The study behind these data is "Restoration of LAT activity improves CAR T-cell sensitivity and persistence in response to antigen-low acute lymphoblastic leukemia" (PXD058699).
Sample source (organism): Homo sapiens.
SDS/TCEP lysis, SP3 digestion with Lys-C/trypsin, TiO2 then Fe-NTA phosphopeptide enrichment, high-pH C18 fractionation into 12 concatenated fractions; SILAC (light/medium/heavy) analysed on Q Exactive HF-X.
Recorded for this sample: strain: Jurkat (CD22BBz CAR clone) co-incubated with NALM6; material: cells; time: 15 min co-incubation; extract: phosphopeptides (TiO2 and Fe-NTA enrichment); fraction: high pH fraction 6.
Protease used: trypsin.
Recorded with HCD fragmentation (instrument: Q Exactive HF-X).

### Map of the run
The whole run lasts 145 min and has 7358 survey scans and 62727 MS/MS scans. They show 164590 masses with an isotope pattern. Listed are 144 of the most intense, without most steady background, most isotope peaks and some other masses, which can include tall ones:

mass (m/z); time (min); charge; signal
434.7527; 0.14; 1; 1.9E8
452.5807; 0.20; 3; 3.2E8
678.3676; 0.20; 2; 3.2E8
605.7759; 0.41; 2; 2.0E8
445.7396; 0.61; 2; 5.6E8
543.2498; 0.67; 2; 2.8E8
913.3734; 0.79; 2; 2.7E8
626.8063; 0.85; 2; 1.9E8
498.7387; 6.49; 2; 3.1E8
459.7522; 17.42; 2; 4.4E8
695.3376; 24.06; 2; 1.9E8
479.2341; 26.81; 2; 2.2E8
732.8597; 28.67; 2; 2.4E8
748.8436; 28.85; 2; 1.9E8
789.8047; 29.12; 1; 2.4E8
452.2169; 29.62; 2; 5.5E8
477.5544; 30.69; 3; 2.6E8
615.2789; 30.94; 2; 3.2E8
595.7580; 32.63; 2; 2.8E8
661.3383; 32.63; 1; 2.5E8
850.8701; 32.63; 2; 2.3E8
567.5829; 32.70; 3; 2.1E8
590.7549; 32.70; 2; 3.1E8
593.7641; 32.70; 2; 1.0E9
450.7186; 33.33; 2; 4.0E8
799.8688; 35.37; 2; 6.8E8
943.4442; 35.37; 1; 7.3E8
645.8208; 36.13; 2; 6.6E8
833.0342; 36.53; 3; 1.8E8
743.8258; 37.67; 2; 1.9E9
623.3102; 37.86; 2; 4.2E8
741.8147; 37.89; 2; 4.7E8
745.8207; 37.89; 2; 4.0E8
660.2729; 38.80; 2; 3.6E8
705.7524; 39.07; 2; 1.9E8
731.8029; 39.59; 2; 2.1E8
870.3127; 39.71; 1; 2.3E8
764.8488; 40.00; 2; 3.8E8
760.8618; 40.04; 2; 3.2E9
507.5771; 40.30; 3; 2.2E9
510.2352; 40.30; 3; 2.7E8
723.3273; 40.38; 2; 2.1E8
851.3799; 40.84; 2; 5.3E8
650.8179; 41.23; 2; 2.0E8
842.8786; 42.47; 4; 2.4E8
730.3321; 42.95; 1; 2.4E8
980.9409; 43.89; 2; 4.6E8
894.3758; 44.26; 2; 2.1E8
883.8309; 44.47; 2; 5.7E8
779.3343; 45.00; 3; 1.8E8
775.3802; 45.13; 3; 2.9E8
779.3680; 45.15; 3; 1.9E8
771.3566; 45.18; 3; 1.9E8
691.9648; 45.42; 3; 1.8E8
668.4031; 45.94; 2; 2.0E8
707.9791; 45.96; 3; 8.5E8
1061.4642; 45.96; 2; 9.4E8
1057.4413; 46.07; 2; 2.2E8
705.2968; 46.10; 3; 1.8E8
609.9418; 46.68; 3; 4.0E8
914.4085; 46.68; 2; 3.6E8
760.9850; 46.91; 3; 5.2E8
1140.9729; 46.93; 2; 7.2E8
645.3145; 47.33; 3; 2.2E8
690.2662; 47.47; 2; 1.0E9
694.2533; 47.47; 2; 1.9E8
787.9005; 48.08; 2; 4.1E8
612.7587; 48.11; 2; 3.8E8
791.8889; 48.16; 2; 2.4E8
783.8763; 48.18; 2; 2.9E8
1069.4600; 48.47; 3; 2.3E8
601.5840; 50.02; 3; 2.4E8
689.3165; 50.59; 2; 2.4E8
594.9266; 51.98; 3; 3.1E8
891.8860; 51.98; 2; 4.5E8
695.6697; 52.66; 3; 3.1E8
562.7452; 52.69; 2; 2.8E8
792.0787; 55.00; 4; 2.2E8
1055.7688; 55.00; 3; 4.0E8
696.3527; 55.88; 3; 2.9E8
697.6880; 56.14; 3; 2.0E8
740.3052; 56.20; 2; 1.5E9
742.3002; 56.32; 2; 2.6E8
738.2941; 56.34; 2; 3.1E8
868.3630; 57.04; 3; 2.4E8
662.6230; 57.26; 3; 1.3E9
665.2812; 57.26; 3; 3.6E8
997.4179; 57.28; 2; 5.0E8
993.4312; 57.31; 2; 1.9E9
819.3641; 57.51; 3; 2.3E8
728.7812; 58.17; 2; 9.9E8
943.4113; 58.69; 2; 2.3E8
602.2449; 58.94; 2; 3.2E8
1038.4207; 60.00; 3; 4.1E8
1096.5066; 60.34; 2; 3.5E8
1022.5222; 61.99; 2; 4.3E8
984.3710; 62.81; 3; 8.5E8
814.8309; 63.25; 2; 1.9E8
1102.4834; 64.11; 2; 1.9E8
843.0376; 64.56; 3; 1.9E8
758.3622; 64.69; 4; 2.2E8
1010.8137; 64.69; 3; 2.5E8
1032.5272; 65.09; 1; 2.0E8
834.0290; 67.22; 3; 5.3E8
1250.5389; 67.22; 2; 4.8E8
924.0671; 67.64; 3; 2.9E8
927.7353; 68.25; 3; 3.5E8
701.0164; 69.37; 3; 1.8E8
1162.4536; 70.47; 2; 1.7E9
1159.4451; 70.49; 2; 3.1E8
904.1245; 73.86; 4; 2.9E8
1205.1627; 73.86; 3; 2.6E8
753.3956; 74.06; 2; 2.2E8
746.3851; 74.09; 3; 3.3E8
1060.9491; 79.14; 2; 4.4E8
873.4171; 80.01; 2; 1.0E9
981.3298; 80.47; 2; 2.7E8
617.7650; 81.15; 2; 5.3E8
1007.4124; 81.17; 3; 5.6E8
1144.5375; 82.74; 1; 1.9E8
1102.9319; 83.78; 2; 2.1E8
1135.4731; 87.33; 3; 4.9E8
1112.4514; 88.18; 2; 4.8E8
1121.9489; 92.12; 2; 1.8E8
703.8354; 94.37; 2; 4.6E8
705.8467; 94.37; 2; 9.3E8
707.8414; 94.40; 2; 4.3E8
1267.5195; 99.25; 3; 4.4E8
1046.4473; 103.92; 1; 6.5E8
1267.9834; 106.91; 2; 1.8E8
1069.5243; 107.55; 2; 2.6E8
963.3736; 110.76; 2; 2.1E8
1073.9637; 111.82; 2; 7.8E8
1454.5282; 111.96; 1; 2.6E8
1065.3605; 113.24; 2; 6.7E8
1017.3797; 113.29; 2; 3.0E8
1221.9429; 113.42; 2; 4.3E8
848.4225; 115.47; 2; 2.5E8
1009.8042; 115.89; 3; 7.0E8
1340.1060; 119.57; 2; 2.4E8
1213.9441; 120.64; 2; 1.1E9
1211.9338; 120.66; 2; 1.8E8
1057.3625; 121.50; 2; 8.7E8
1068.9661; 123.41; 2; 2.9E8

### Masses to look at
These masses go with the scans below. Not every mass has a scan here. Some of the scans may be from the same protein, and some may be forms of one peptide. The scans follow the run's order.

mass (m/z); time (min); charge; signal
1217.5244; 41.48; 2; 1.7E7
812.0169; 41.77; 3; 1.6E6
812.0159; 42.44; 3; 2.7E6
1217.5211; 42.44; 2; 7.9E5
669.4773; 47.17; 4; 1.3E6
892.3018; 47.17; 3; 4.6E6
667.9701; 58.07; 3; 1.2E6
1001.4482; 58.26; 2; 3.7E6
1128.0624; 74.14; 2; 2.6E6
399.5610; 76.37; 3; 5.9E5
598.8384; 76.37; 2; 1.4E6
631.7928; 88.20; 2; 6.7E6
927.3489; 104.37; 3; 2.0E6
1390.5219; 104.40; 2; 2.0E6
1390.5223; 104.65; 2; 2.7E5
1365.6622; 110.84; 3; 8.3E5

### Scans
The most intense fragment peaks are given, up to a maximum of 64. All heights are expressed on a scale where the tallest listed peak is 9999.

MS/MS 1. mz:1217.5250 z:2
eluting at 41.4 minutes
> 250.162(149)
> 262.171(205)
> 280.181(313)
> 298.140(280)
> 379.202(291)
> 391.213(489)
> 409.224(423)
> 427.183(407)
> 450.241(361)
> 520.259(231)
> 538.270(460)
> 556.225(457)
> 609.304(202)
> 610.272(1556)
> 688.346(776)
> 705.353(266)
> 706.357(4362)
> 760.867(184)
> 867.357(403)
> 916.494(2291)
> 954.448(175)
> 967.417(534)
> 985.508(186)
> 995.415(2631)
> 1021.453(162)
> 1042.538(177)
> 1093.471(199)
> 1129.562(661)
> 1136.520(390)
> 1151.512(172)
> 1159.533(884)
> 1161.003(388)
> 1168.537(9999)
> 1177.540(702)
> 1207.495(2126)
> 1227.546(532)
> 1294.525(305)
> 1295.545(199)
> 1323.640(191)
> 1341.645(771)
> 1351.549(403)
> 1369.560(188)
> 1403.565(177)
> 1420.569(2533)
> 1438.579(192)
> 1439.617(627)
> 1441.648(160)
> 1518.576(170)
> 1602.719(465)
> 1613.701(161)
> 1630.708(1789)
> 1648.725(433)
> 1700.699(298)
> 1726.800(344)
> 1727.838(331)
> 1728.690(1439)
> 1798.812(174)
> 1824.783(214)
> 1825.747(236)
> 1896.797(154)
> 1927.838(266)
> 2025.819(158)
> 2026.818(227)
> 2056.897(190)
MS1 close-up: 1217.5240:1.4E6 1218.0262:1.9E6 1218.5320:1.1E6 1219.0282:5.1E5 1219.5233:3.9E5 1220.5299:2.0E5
Proposed sequence: R(+6.02)SEAC(+57.02)PC(+57.02)QPDSGS(+79.97)PLPAEEEK(+4.03) [very high, 99%]
Peak identities: b2 (250.162) | y2-H2O (262.171) | y2 (280.181) | int(PAE) (298.140) | b3 (379.202) | y3-H2O (391.213) | y3 (409.224) | int(PAEE) (427.183) | b4 (450.241) | y4-H2O (520.259) | y4 (538.270) | int(PAEEE) (556.225) | y5 (609.304) | b5 (610.272) | y6-H2O (688.346) | y6 (706.357) | b7 (867.357) | y8 (916.494) | a8 (967.417) | y9-H3PO4 (985.508) | b8 (995.415) | y10-H3PO4 (1042.538) | b20-H3PO4^2 (1093.471) | y11-H3PO4 (1129.562) | p-H3PO4^2 (1168.537) | b10 (1207.495) | y11 (1227.546) | b11 (1294.525) | y13-H3PO4 (1341.645) | b12 (1351.549) | b13-H3PO4 (1420.569) | y13 (1439.617) | b15-H3PO4 (1630.708) | a15 (1700.699) | y16-H3PO4 (1726.800) | b15 (1728.690) | b17-H3PO4 (1798.812) | y16 (1824.783) | b16 (1825.747) | b18-H3PO4 (1927.838) | b18 (2025.819) | b18 13C (2026.818) | b19-H3PO4 (2056.897)

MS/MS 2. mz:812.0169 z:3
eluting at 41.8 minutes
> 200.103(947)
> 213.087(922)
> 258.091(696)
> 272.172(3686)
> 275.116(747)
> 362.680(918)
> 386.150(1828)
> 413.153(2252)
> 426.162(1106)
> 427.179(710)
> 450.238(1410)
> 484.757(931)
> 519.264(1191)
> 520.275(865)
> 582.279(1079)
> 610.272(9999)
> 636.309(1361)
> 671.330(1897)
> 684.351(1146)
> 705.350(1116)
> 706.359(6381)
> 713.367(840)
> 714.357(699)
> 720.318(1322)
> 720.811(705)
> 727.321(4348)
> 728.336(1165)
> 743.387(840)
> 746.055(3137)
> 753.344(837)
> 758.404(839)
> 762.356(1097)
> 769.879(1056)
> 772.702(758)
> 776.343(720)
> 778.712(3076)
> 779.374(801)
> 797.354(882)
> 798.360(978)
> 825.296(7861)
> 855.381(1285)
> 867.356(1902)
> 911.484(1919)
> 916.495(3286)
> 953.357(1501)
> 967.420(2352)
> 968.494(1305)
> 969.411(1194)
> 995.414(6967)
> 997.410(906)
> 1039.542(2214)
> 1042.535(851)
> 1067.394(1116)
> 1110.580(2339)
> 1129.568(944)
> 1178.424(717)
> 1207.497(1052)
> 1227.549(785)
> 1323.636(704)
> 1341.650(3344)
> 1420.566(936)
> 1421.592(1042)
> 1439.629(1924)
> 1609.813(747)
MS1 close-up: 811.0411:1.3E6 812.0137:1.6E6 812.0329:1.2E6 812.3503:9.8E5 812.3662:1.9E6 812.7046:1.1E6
Same neutral mass as scan 1, in a different charge state and at about the same time. Recurring here: scan 1's b5, b7, b8, b10, y6, y8, y11 and y13.
Proposed sequence: R(+6.02)SEAC(+57.02)PC(+57.02)QPDSGS(+79.97)PLPAEEEK(+4.03) [moderate, 80%]; or R(+6.02)SEAC(+57.02)PC(+57.02)QPDS(+79.97)GSPLPAEEEK(+4.03) [very low, 5%]
Peak identities for the first candidate: int(PC(+57.02)Q) (386.150) | b4 (450.238) | a5 (582.279) | b5 (610.272) | y13-H3PO4^2 (671.330) | y6 (706.359) | y13^2 (720.318) | b7 (867.356) | y8 (916.495) | a8 (967.420) | b8 (995.414) | y10-H3PO4 (1042.535) | y11-H3PO4 (1129.568) | b10 (1207.497) | y11 (1227.549) | y13-H3PO4 (1341.650) | b13-H3PO4 (1420.566) | y13 (1439.629)

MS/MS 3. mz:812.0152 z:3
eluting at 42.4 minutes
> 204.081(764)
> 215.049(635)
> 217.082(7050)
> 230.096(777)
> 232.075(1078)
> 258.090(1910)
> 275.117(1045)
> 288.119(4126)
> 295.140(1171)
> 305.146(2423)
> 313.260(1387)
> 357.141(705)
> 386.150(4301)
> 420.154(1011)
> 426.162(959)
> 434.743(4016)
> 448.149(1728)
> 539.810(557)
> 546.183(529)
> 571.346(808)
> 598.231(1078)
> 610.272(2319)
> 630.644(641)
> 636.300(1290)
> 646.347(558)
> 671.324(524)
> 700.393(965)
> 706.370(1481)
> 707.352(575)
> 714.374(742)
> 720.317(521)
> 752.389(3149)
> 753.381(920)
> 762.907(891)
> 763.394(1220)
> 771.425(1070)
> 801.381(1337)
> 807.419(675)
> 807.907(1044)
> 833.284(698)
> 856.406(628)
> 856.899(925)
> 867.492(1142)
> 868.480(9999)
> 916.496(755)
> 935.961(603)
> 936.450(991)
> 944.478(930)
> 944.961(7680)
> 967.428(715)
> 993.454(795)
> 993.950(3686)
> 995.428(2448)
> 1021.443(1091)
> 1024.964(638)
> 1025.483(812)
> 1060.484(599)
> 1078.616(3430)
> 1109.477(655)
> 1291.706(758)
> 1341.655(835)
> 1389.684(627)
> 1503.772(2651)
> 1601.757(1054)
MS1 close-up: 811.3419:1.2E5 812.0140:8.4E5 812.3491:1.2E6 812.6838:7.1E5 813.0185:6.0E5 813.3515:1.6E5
Proposed sequence: SEAC(+57.02)PC(+57.02)QPDSGS(+79.97)PLPAEEEK(+4.03)R(+6.02) [high, 85%]; or SEAC(+57.02)PC(+57.02)QPDS(+79.97)GSPLPAEEEK(+4.03)R(+6.02) [very low, 10%]
Peak identities for the first candidate: int(AC(+57.02)-CO) (204.081) | b2 (217.082) | int(C(+57.02)P-CO) (230.096) | int(AC(+57.02)) (232.075) | int(C(+57.02)P) (258.090) | b3 (288.119) | y2 (313.260) | int(PDSG) (357.141) | int(PC(+57.02)Q) (386.150) | a4 (420.154) | y7^2 (434.743) | b4 (448.149) | y9^2 (539.810) | int(C(+57.02)PC(+57.02)Q) (546.183) | y4 (571.346) | int(PC(+57.02)QPD) (598.231) | y12-H3PO4^2 (646.347) | y5 (700.393) | y14-H3PO4^2 (752.389) | y6 (771.425) | y14^2 (801.381) | b7 (833.284) | y15-H2O^2 (856.406) | y15-NH3^2 (856.899) | y7 (868.480) | y17-H3PO4^2 (944.961) | y17^2 (993.950) | y18-H3PO4^2 (1024.964) | y19-H3PO4^2 (1060.484) | y9 (1078.616) | y19^2 (1109.477) | y12-H3PO4 (1291.706) | y12 (1389.684) | y14-H3PO4 (1503.772) | y14 (1601.757)

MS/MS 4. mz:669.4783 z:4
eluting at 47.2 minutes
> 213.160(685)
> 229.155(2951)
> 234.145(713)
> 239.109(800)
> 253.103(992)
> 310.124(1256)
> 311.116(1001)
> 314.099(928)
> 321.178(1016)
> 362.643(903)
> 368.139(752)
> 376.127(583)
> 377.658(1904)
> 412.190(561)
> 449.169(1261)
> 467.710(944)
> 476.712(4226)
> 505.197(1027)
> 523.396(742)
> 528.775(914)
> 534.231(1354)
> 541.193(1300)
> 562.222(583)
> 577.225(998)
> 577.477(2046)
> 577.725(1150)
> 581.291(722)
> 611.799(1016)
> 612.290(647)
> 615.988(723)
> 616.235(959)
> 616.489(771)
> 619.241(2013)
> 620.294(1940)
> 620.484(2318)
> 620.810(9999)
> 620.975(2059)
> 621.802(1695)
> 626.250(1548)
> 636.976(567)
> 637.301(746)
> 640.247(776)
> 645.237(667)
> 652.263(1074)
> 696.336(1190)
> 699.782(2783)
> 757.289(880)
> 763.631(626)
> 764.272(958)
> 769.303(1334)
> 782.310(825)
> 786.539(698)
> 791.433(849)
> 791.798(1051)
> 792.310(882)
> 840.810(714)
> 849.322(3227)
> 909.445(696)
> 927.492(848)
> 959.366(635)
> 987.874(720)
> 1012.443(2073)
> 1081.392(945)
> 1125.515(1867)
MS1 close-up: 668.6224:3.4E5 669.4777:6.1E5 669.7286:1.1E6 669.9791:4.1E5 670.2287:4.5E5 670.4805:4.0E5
Proposed sequence: (+42.01)-MHGHGGYDS(+79.97)DFS(+79.97)DDERC(+57.02)GESSK [very high, 99%]
Peak identities: y2 (234.145) | b4^2 (253.103) | b6^2 (310.124) | b2 (311.116) | y3 (321.178) | b3 (368.139) | y7^2 (412.190) | b8^2 (449.169) | y8-H2O^2 (467.710) | y8^2 (476.712) | b4 (505.197) | b10-H3PO4^2 (541.193) | b5 (562.222) | b6 (619.241) | y11-H3PO4^2 (626.250) | y12-H3PO4^2 (699.782) | b7 (782.310)

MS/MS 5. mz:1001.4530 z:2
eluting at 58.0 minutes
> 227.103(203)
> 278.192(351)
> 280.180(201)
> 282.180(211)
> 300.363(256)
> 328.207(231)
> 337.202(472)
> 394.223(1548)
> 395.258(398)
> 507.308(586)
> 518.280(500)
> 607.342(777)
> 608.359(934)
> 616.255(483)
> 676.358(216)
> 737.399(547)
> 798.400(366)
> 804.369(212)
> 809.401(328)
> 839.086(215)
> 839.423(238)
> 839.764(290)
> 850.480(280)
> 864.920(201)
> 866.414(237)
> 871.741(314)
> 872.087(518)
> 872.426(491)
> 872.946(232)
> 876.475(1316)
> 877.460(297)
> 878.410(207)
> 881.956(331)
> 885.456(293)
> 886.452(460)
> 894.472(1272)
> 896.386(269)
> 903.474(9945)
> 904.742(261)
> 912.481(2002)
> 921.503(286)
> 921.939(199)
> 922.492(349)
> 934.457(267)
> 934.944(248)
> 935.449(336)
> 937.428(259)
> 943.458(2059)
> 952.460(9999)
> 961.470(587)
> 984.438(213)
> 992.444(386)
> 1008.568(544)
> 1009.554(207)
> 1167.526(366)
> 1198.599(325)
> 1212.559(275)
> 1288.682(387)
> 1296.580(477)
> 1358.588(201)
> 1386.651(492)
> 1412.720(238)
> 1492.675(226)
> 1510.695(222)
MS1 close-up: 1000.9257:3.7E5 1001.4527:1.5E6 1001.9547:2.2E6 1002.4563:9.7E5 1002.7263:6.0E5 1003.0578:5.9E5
Proposed sequence: ASQS(+79.97)R(+6.02)PNS(+79.97)SALETLGGEK(+4.03) [low, 60%]; or AS(+79.97)QSR(+6.02)PNS(+79.97)SALETLGGEK(+4.03) [very low, 30%]; or ASQS(+79.97)R(+6.02)PNSS(+79.97)ALETLGGEK(+4.03) [very low, 5%]
Peak identities for the first candidate: y2 (280.180) | y3 (337.202) | y4 (394.223) | y5 (507.308) | b5-H3PO4 (518.280) | y6 (608.359) | b5 (616.255) | y7 (737.399) | y15-H3PO4^2 (809.401) | y8 (850.480) | p-H3PO4^2 (952.460) | p-H2O^2 (992.444) | b11-H3PO4 (1167.526) | y13-H3PO4 (1288.682) | b12-H3PO4 (1296.580) | y13 (1386.651) | b14-H3PO4 (1510.695)

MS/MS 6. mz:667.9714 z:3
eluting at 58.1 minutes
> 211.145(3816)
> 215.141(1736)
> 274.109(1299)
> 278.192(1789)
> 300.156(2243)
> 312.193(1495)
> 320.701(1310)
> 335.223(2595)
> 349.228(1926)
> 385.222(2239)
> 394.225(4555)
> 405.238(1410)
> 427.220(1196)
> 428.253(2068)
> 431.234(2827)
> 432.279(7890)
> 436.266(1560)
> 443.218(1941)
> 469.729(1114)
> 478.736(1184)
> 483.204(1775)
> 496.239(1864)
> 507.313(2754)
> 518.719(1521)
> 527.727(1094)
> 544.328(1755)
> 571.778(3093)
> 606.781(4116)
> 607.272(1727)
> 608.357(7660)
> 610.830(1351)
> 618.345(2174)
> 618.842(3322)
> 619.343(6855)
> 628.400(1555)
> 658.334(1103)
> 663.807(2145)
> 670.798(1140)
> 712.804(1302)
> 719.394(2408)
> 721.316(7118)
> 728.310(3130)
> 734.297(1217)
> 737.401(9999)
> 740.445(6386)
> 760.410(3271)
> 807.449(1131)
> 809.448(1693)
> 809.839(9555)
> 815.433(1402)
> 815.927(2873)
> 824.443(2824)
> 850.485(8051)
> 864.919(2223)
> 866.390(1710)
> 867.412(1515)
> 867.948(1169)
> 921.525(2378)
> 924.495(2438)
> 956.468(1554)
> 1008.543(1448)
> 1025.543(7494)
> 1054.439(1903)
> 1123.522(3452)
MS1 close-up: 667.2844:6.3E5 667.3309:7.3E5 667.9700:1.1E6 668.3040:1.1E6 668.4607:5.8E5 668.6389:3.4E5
Proposed sequence: AS(+79.97)QSR(+6.02)PNS(+79.97)SALETLGGEK(+4.03) [very low, 30%]; or ASQS(+79.97)R(+6.02)PNS(+79.97)SALETLGGEK(+4.03) [very low, 25%]; or AS(+79.97)QS(+79.97)R(+6.02)PNSSALETLGGEK(+4.03) [very low, 20%]; or AS(+79.97)QSR(+6.02)PNSS(+79.97)ALETLGGEK(+4.03) [very low, 5%]; or none of these [very low, 20%]
Peak identities for the first candidate: y4 (394.225) | y5 (507.313) | b10-H3PO4^2 (527.727) | y6 (608.357) | y7-H2O (719.394) | y7 (737.401) | y8 (850.485) | y9 (921.525) | b10-H3PO4 (1054.439)

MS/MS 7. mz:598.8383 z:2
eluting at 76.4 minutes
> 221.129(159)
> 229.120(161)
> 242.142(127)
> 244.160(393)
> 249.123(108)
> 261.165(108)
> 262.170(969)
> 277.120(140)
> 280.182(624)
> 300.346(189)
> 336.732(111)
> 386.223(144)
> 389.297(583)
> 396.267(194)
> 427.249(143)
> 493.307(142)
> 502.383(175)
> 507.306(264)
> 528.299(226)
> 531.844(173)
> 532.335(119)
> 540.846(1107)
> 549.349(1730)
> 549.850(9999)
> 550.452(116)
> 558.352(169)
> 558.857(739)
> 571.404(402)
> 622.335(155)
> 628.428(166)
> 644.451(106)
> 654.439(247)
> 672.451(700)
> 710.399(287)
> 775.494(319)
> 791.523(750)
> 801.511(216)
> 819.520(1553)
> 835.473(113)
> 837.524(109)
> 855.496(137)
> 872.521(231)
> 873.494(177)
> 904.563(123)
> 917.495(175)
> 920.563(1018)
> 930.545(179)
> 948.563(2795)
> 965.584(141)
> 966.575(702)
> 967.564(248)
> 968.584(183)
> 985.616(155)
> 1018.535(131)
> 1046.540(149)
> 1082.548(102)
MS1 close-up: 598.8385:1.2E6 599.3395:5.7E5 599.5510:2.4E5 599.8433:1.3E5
Proposed sequence: ILR(+6.02)LS(+79.97)TFEK(+4.03) [very high, 98%]
Peak identities: int(TF-CO) (221.129) | int(TF) (249.123) | y2-H2O (262.170) | int(FE) (277.120) | y2 (280.182) | b6-H3PO4^2 (336.732) | b3 (389.297) | y3 (427.249) | y8-H3PO4^2 (493.307) | b4 (502.383) | y4 (528.299) | p-H3PO4^2 (549.850) | b5-H3PO4 (571.404) | b6-H3PO4 (672.451) | y6-H3PO4 (710.399) | b7-H3PO4 (819.520) | y7-H3PO4 (872.521) | b7 (917.495) | b8-H3PO4 (948.563) | y8-H3PO4 (985.616) | b8 (1046.540)

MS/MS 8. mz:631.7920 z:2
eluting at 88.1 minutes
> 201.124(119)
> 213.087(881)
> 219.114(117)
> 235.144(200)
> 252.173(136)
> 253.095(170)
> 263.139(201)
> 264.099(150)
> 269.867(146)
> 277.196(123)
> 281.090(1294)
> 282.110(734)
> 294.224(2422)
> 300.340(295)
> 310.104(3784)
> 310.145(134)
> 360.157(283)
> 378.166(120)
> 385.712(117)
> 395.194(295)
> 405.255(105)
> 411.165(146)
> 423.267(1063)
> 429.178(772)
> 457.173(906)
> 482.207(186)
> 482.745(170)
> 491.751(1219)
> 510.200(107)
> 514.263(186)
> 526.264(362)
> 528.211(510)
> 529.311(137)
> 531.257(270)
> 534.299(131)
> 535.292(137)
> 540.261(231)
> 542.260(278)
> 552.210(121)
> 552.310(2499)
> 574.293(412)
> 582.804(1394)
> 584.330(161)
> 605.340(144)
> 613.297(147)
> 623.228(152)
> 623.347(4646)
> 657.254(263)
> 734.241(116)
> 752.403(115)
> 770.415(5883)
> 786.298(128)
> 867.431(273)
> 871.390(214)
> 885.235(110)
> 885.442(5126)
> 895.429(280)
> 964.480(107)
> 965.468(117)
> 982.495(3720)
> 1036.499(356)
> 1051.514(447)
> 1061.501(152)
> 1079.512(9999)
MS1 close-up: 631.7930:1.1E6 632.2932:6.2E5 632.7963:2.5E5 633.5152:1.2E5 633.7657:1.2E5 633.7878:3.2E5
Proposed sequence: LS(+79.97)PDFAEELR(+6.02) [very high, 99%]
Peak identities: int(PD) (213.087) | int(FA) (219.114) | a2 (253.095) | y2-NH3 (277.196) | b2 (281.090) | y2 (294.224) | int(PDF) (360.157) | y6^2 (385.712) | b4-H3PO4 (395.194) | y3-H2O (405.255) | y3 (423.267) | y8-H2O^2 (482.745) | y8^2 (491.751) | y9-H3PO4^2 (526.264) | y4-H2O (534.299) | b5-H3PO4 (542.260) | y4 (552.310) | p-H3PO4^2 (582.804) | y5-H2O (605.340) | b6-H3PO4 (613.297) | y5 (623.347) | y6-H2O (752.403) | y6 (770.415) | y7-H2O (867.431) | b8-H3PO4 (871.390) | y7 (885.442) | y8-H2O (964.480) | y8-NH3 (965.468) | y8 (982.495) | y9-H3PO4 (1051.514)

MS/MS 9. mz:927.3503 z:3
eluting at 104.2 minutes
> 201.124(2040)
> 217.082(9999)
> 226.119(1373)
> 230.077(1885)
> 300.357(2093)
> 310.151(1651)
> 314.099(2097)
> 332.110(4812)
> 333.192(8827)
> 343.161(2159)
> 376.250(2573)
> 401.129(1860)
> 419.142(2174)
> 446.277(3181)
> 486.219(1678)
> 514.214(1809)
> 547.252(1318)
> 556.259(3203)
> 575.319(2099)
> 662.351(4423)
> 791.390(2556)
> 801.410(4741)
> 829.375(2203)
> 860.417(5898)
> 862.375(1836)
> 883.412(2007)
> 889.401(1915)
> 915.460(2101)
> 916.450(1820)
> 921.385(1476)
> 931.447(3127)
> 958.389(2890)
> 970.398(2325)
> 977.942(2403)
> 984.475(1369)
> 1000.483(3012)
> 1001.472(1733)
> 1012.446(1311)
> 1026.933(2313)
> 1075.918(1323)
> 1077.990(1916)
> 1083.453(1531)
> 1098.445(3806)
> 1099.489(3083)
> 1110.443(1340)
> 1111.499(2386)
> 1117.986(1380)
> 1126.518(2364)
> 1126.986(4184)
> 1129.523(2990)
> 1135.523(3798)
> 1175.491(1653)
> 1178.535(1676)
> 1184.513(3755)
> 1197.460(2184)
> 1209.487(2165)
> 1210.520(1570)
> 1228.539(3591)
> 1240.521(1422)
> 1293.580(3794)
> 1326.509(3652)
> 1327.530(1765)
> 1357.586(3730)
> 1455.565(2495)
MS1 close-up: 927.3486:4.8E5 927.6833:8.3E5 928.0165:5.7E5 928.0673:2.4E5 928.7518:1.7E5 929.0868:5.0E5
Proposed sequence: SEDSLLRNS(+79.97)DEEES(+79.97)AS(+79.97)ESELWK [high, 95%]
Peak identities: int(SL) (201.124) | b2 (217.082) | b3-H2O (314.099) | b3 (332.110) | y2 (333.192) | b4-H2O (401.129) | b4 (419.142) | y3 (446.277) | b5-H2O (514.214) | y4 (575.319) | y5 (662.351) | y6 (791.390) | b7 (801.410) | y7-H3PO4 (860.417) | b8 (915.460) | y8-H3PO4 (931.447) | y7 (958.389) | b9-H3PO4 (984.475) | y17-H3PO4^2 (1075.918) | y9-H3PO4 (1098.445) | b11-H3PO4 (1228.539) | b11 (1326.509) | b12-H3PO4 (1357.586) | b12 (1455.565)

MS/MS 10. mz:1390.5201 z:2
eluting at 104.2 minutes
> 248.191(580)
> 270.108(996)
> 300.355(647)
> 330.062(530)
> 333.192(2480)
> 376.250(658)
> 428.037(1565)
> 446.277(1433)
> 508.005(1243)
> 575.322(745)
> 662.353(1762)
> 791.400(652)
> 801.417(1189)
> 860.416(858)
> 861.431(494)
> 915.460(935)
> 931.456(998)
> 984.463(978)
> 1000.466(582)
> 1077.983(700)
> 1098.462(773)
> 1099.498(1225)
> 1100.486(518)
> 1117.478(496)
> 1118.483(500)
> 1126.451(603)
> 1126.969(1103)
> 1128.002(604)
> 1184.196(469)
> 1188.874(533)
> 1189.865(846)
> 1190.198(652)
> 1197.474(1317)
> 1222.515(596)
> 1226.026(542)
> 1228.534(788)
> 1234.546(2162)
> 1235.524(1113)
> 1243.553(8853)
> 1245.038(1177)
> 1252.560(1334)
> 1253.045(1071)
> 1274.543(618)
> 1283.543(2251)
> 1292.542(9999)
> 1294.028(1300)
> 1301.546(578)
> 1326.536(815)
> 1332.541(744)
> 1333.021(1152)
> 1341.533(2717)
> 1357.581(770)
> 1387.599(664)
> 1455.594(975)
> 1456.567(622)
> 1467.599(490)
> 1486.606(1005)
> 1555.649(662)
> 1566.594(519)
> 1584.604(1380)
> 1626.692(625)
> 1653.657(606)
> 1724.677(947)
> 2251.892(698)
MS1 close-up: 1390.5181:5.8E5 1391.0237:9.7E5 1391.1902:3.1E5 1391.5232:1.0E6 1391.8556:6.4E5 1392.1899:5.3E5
The same neutral mass as scan 9, in a different charge state and at about the same time. Recurring here: scan 9's b7, b8, b11, y2, y3, y4, y5 and y6.
Proposed sequence: SEDSLLRNS(+79.97)DEEES(+79.97)AS(+79.97)ESELWK [high, 90%]
Peak identities: y2 (333.192) | y3 (446.277) | y4 (575.322) | y5 (662.353) | y6 (791.400) | b7 (801.417) | y7-H3PO4 (860.416) | b8 (915.460) | y8-H3PO4 (931.456) | b9-H3PO4 (984.463) | y9-H3PO4 (1098.462) | b10-H3PO4 (1099.498) | b10 (1197.474) | b11-H3PO4 (1228.534) | b11 (1326.536) | p-H3PO4^2 (1341.533) | b12-H3PO4 (1357.581) | b13-H3PO4 (1486.606) | b13-H2O (1566.594) | b13 (1584.604) | b14-H3PO4 (1653.657) | b15-H3PO4 (1724.677)

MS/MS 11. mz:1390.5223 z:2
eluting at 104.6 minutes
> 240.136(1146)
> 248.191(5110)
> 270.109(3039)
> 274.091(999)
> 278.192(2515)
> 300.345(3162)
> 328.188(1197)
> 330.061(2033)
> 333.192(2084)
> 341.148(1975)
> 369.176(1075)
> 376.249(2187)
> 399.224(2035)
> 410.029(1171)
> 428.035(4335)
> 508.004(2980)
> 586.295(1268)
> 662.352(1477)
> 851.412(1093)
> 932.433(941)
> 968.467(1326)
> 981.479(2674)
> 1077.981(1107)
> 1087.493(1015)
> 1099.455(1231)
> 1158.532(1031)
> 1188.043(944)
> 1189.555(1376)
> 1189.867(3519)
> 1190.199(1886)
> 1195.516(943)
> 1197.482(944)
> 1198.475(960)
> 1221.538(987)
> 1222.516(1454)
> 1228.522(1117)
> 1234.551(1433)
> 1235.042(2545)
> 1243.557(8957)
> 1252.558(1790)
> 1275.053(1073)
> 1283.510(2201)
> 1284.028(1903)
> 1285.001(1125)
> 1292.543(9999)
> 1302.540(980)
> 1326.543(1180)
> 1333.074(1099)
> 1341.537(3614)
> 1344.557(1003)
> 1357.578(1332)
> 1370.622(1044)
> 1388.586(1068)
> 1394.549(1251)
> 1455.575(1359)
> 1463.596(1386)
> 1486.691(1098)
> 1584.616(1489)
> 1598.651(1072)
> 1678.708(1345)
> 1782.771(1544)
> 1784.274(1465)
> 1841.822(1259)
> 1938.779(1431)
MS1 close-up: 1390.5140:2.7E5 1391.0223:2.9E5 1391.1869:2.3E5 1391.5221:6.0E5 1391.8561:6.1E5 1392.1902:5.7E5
Same neutral mass as scan 9, in a different charge state and at about the same time. A modification may sit on another residue here, which would move the fragments between the two sites. Recurring here: scan 9's b12, y2 and y5.
Proposed sequence: S(+79.97)EDSLLRNSDEEES(+79.97)AS(+79.97)ESELWK [low, 60%]; or none of these [low, 40%]
Peak identities: y2 (333.192) | y5 (662.352) | b10 (1197.482) | b10 13C (1198.475) | b11 (1326.543) | p-H3PO4^2 (1341.537) | b12-H3PO4 (1357.578) | b12 (1455.575) | b13 (1584.616)

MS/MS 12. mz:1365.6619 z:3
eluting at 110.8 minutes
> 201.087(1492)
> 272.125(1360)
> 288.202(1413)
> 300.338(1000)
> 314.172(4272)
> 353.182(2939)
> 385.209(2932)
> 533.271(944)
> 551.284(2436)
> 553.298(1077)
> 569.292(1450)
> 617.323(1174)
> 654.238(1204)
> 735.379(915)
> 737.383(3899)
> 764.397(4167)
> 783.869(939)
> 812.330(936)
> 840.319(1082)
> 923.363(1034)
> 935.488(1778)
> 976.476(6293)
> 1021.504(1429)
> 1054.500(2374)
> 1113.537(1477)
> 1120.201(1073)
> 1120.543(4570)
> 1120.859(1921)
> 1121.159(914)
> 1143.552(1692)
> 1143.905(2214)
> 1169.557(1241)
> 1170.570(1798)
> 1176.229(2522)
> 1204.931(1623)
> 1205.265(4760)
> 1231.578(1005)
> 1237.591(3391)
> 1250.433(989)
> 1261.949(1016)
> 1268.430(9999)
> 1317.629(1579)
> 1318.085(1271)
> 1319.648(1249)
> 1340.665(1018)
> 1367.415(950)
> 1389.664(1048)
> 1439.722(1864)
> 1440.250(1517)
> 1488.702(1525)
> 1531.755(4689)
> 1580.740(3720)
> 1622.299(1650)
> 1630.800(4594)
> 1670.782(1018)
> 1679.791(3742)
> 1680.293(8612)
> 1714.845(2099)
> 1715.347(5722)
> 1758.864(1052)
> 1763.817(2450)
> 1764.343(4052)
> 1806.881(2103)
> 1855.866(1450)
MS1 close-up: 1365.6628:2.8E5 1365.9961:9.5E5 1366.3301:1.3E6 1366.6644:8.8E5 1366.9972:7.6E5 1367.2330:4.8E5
Proposed sequence: LAEAPSPAPTPSPTPVEDLGPQTSTSPGRLS(+79.97)PDFAEELR [high, 85%]; or none of these [very low, 15%]
Peak identities: int(AE) (201.087) | int(AEA) (272.125) | y2 (288.202) | b3 (314.172) | int(APSP) (353.182) | b4 (385.209) | b6-H2O (551.284) | b6 (569.292) | y5 (617.323) | b8 (737.383) | y6 (764.397) | y13^2 (783.869) | b10 (935.488) | y8 (976.476) | y21^2 (1169.557) | y25-H3PO4^2 (1340.665) | y25^2 (1389.664) | y27-H3PO4^2 (1439.722) | y27^2 (1488.702) | y29-H3PO4^2 (1531.755) | y29^2 (1580.740) | y31-H3PO4^2 (1630.800) | y31-H2O^2 (1670.782) | y31^2 (1679.791) | y31^2 13C (1680.293) | y33-H3PO4^2 (1714.845) | y33-H3PO4^2 13C (1715.347) | y33^2 (1763.817) | y35-H3PO4^2 (1806.881) | y35^2 (1855.866)

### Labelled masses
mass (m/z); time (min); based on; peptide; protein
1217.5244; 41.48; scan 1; R(+6.02)SEAC(+57.02)PC(+57.02)QPDSGS(+79.97)PLPAEEEK(+4.03); SCRIB
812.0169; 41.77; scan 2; R(+6.02)SEAC(+57.02)PC(+57.02)QPDSGS(+79.97)PLPAEEEK(+4.03) (site uncertain); SCRIB
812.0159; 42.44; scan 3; SEAC(+57.02)PC(+57.02)QPDSGS(+79.97)PLPAEEEK(+4.03)R(+6.02) (site uncertain); SCRIB
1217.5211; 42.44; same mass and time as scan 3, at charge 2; SEAC(+57.02)PC(+57.02)QPDSGS(+79.97)PLPAEEEK(+4.03)R(+6.02) (site uncertain); SCRIB
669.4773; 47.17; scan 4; (+42.01)-MHGHGGYDS(+79.97)DFS(+79.97)DDERC(+57.02)GESSK; FRA10AC1
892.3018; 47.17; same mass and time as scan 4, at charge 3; (+42.01)-MHGHGGYDS(+79.97)DFS(+79.97)DDERC(+57.02)GESSK; FRA10AC1
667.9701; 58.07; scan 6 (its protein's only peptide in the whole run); AS(+79.97)QSR(+6.02)PNS(+79.97)SALETLGGEK(+4.03) (only a guess); STK10, if the peptide is right (rests on one peptide)
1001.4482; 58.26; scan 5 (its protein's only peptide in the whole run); ASQS(+79.97)R(+6.02)PNS(+79.97)SALETLGGEK(+4.03) (site uncertain); STK10 (rests on one peptide)
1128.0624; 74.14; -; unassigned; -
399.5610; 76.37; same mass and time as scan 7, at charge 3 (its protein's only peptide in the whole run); ILR(+6.02)LS(+79.97)TFEK(+4.03); STK10 (rests on one peptide)
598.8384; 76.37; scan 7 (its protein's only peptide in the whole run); ILR(+6.02)LS(+79.97)TFEK(+4.03); STK10 (rests on one peptide)
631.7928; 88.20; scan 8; LS(+79.97)PDFAEELR(+6.02); a variant or close relative of SCRIB
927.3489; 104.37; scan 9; SEDSLLRNS(+79.97)DEEES(+79.97)AS(+79.97)ESELWK; FRA10AC1
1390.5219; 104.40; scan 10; SEDSLLRNS(+79.97)DEEES(+79.97)AS(+79.97)ESELWK; FRA10AC1
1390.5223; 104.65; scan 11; S(+79.97)EDSLLRNSDEEES(+79.97)AS(+79.97)ESELWK (uncertain); FRA10AC1, if the peptide is right
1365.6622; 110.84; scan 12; LAEAPSPAPTPSPTPVEDLGPQTSTSPGRLS(+79.97)PDFAEELR; a variant or close relative of SCRIB

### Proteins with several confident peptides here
- Scans 1, 2, 3, 8 and 12: 4 peptides of Protein scribble homolog (SCRIB, Q14160) or of its close relatives.
- Scans 4, 9 and 10: 2 peptides of Protein FRA10AC1 (FRA10AC1, Q70Z53). These scans cover residues 1-22 and 270-291 of its 315 residues. Scan 11 may belong here too.
- Scans 5 and 7: 2 peptides of Serine/threonine-protein kinase 10 (STK10, O94804). These scans cover residues 9-17 and 447-464 of its 968 residues. Scan 6 may belong here too.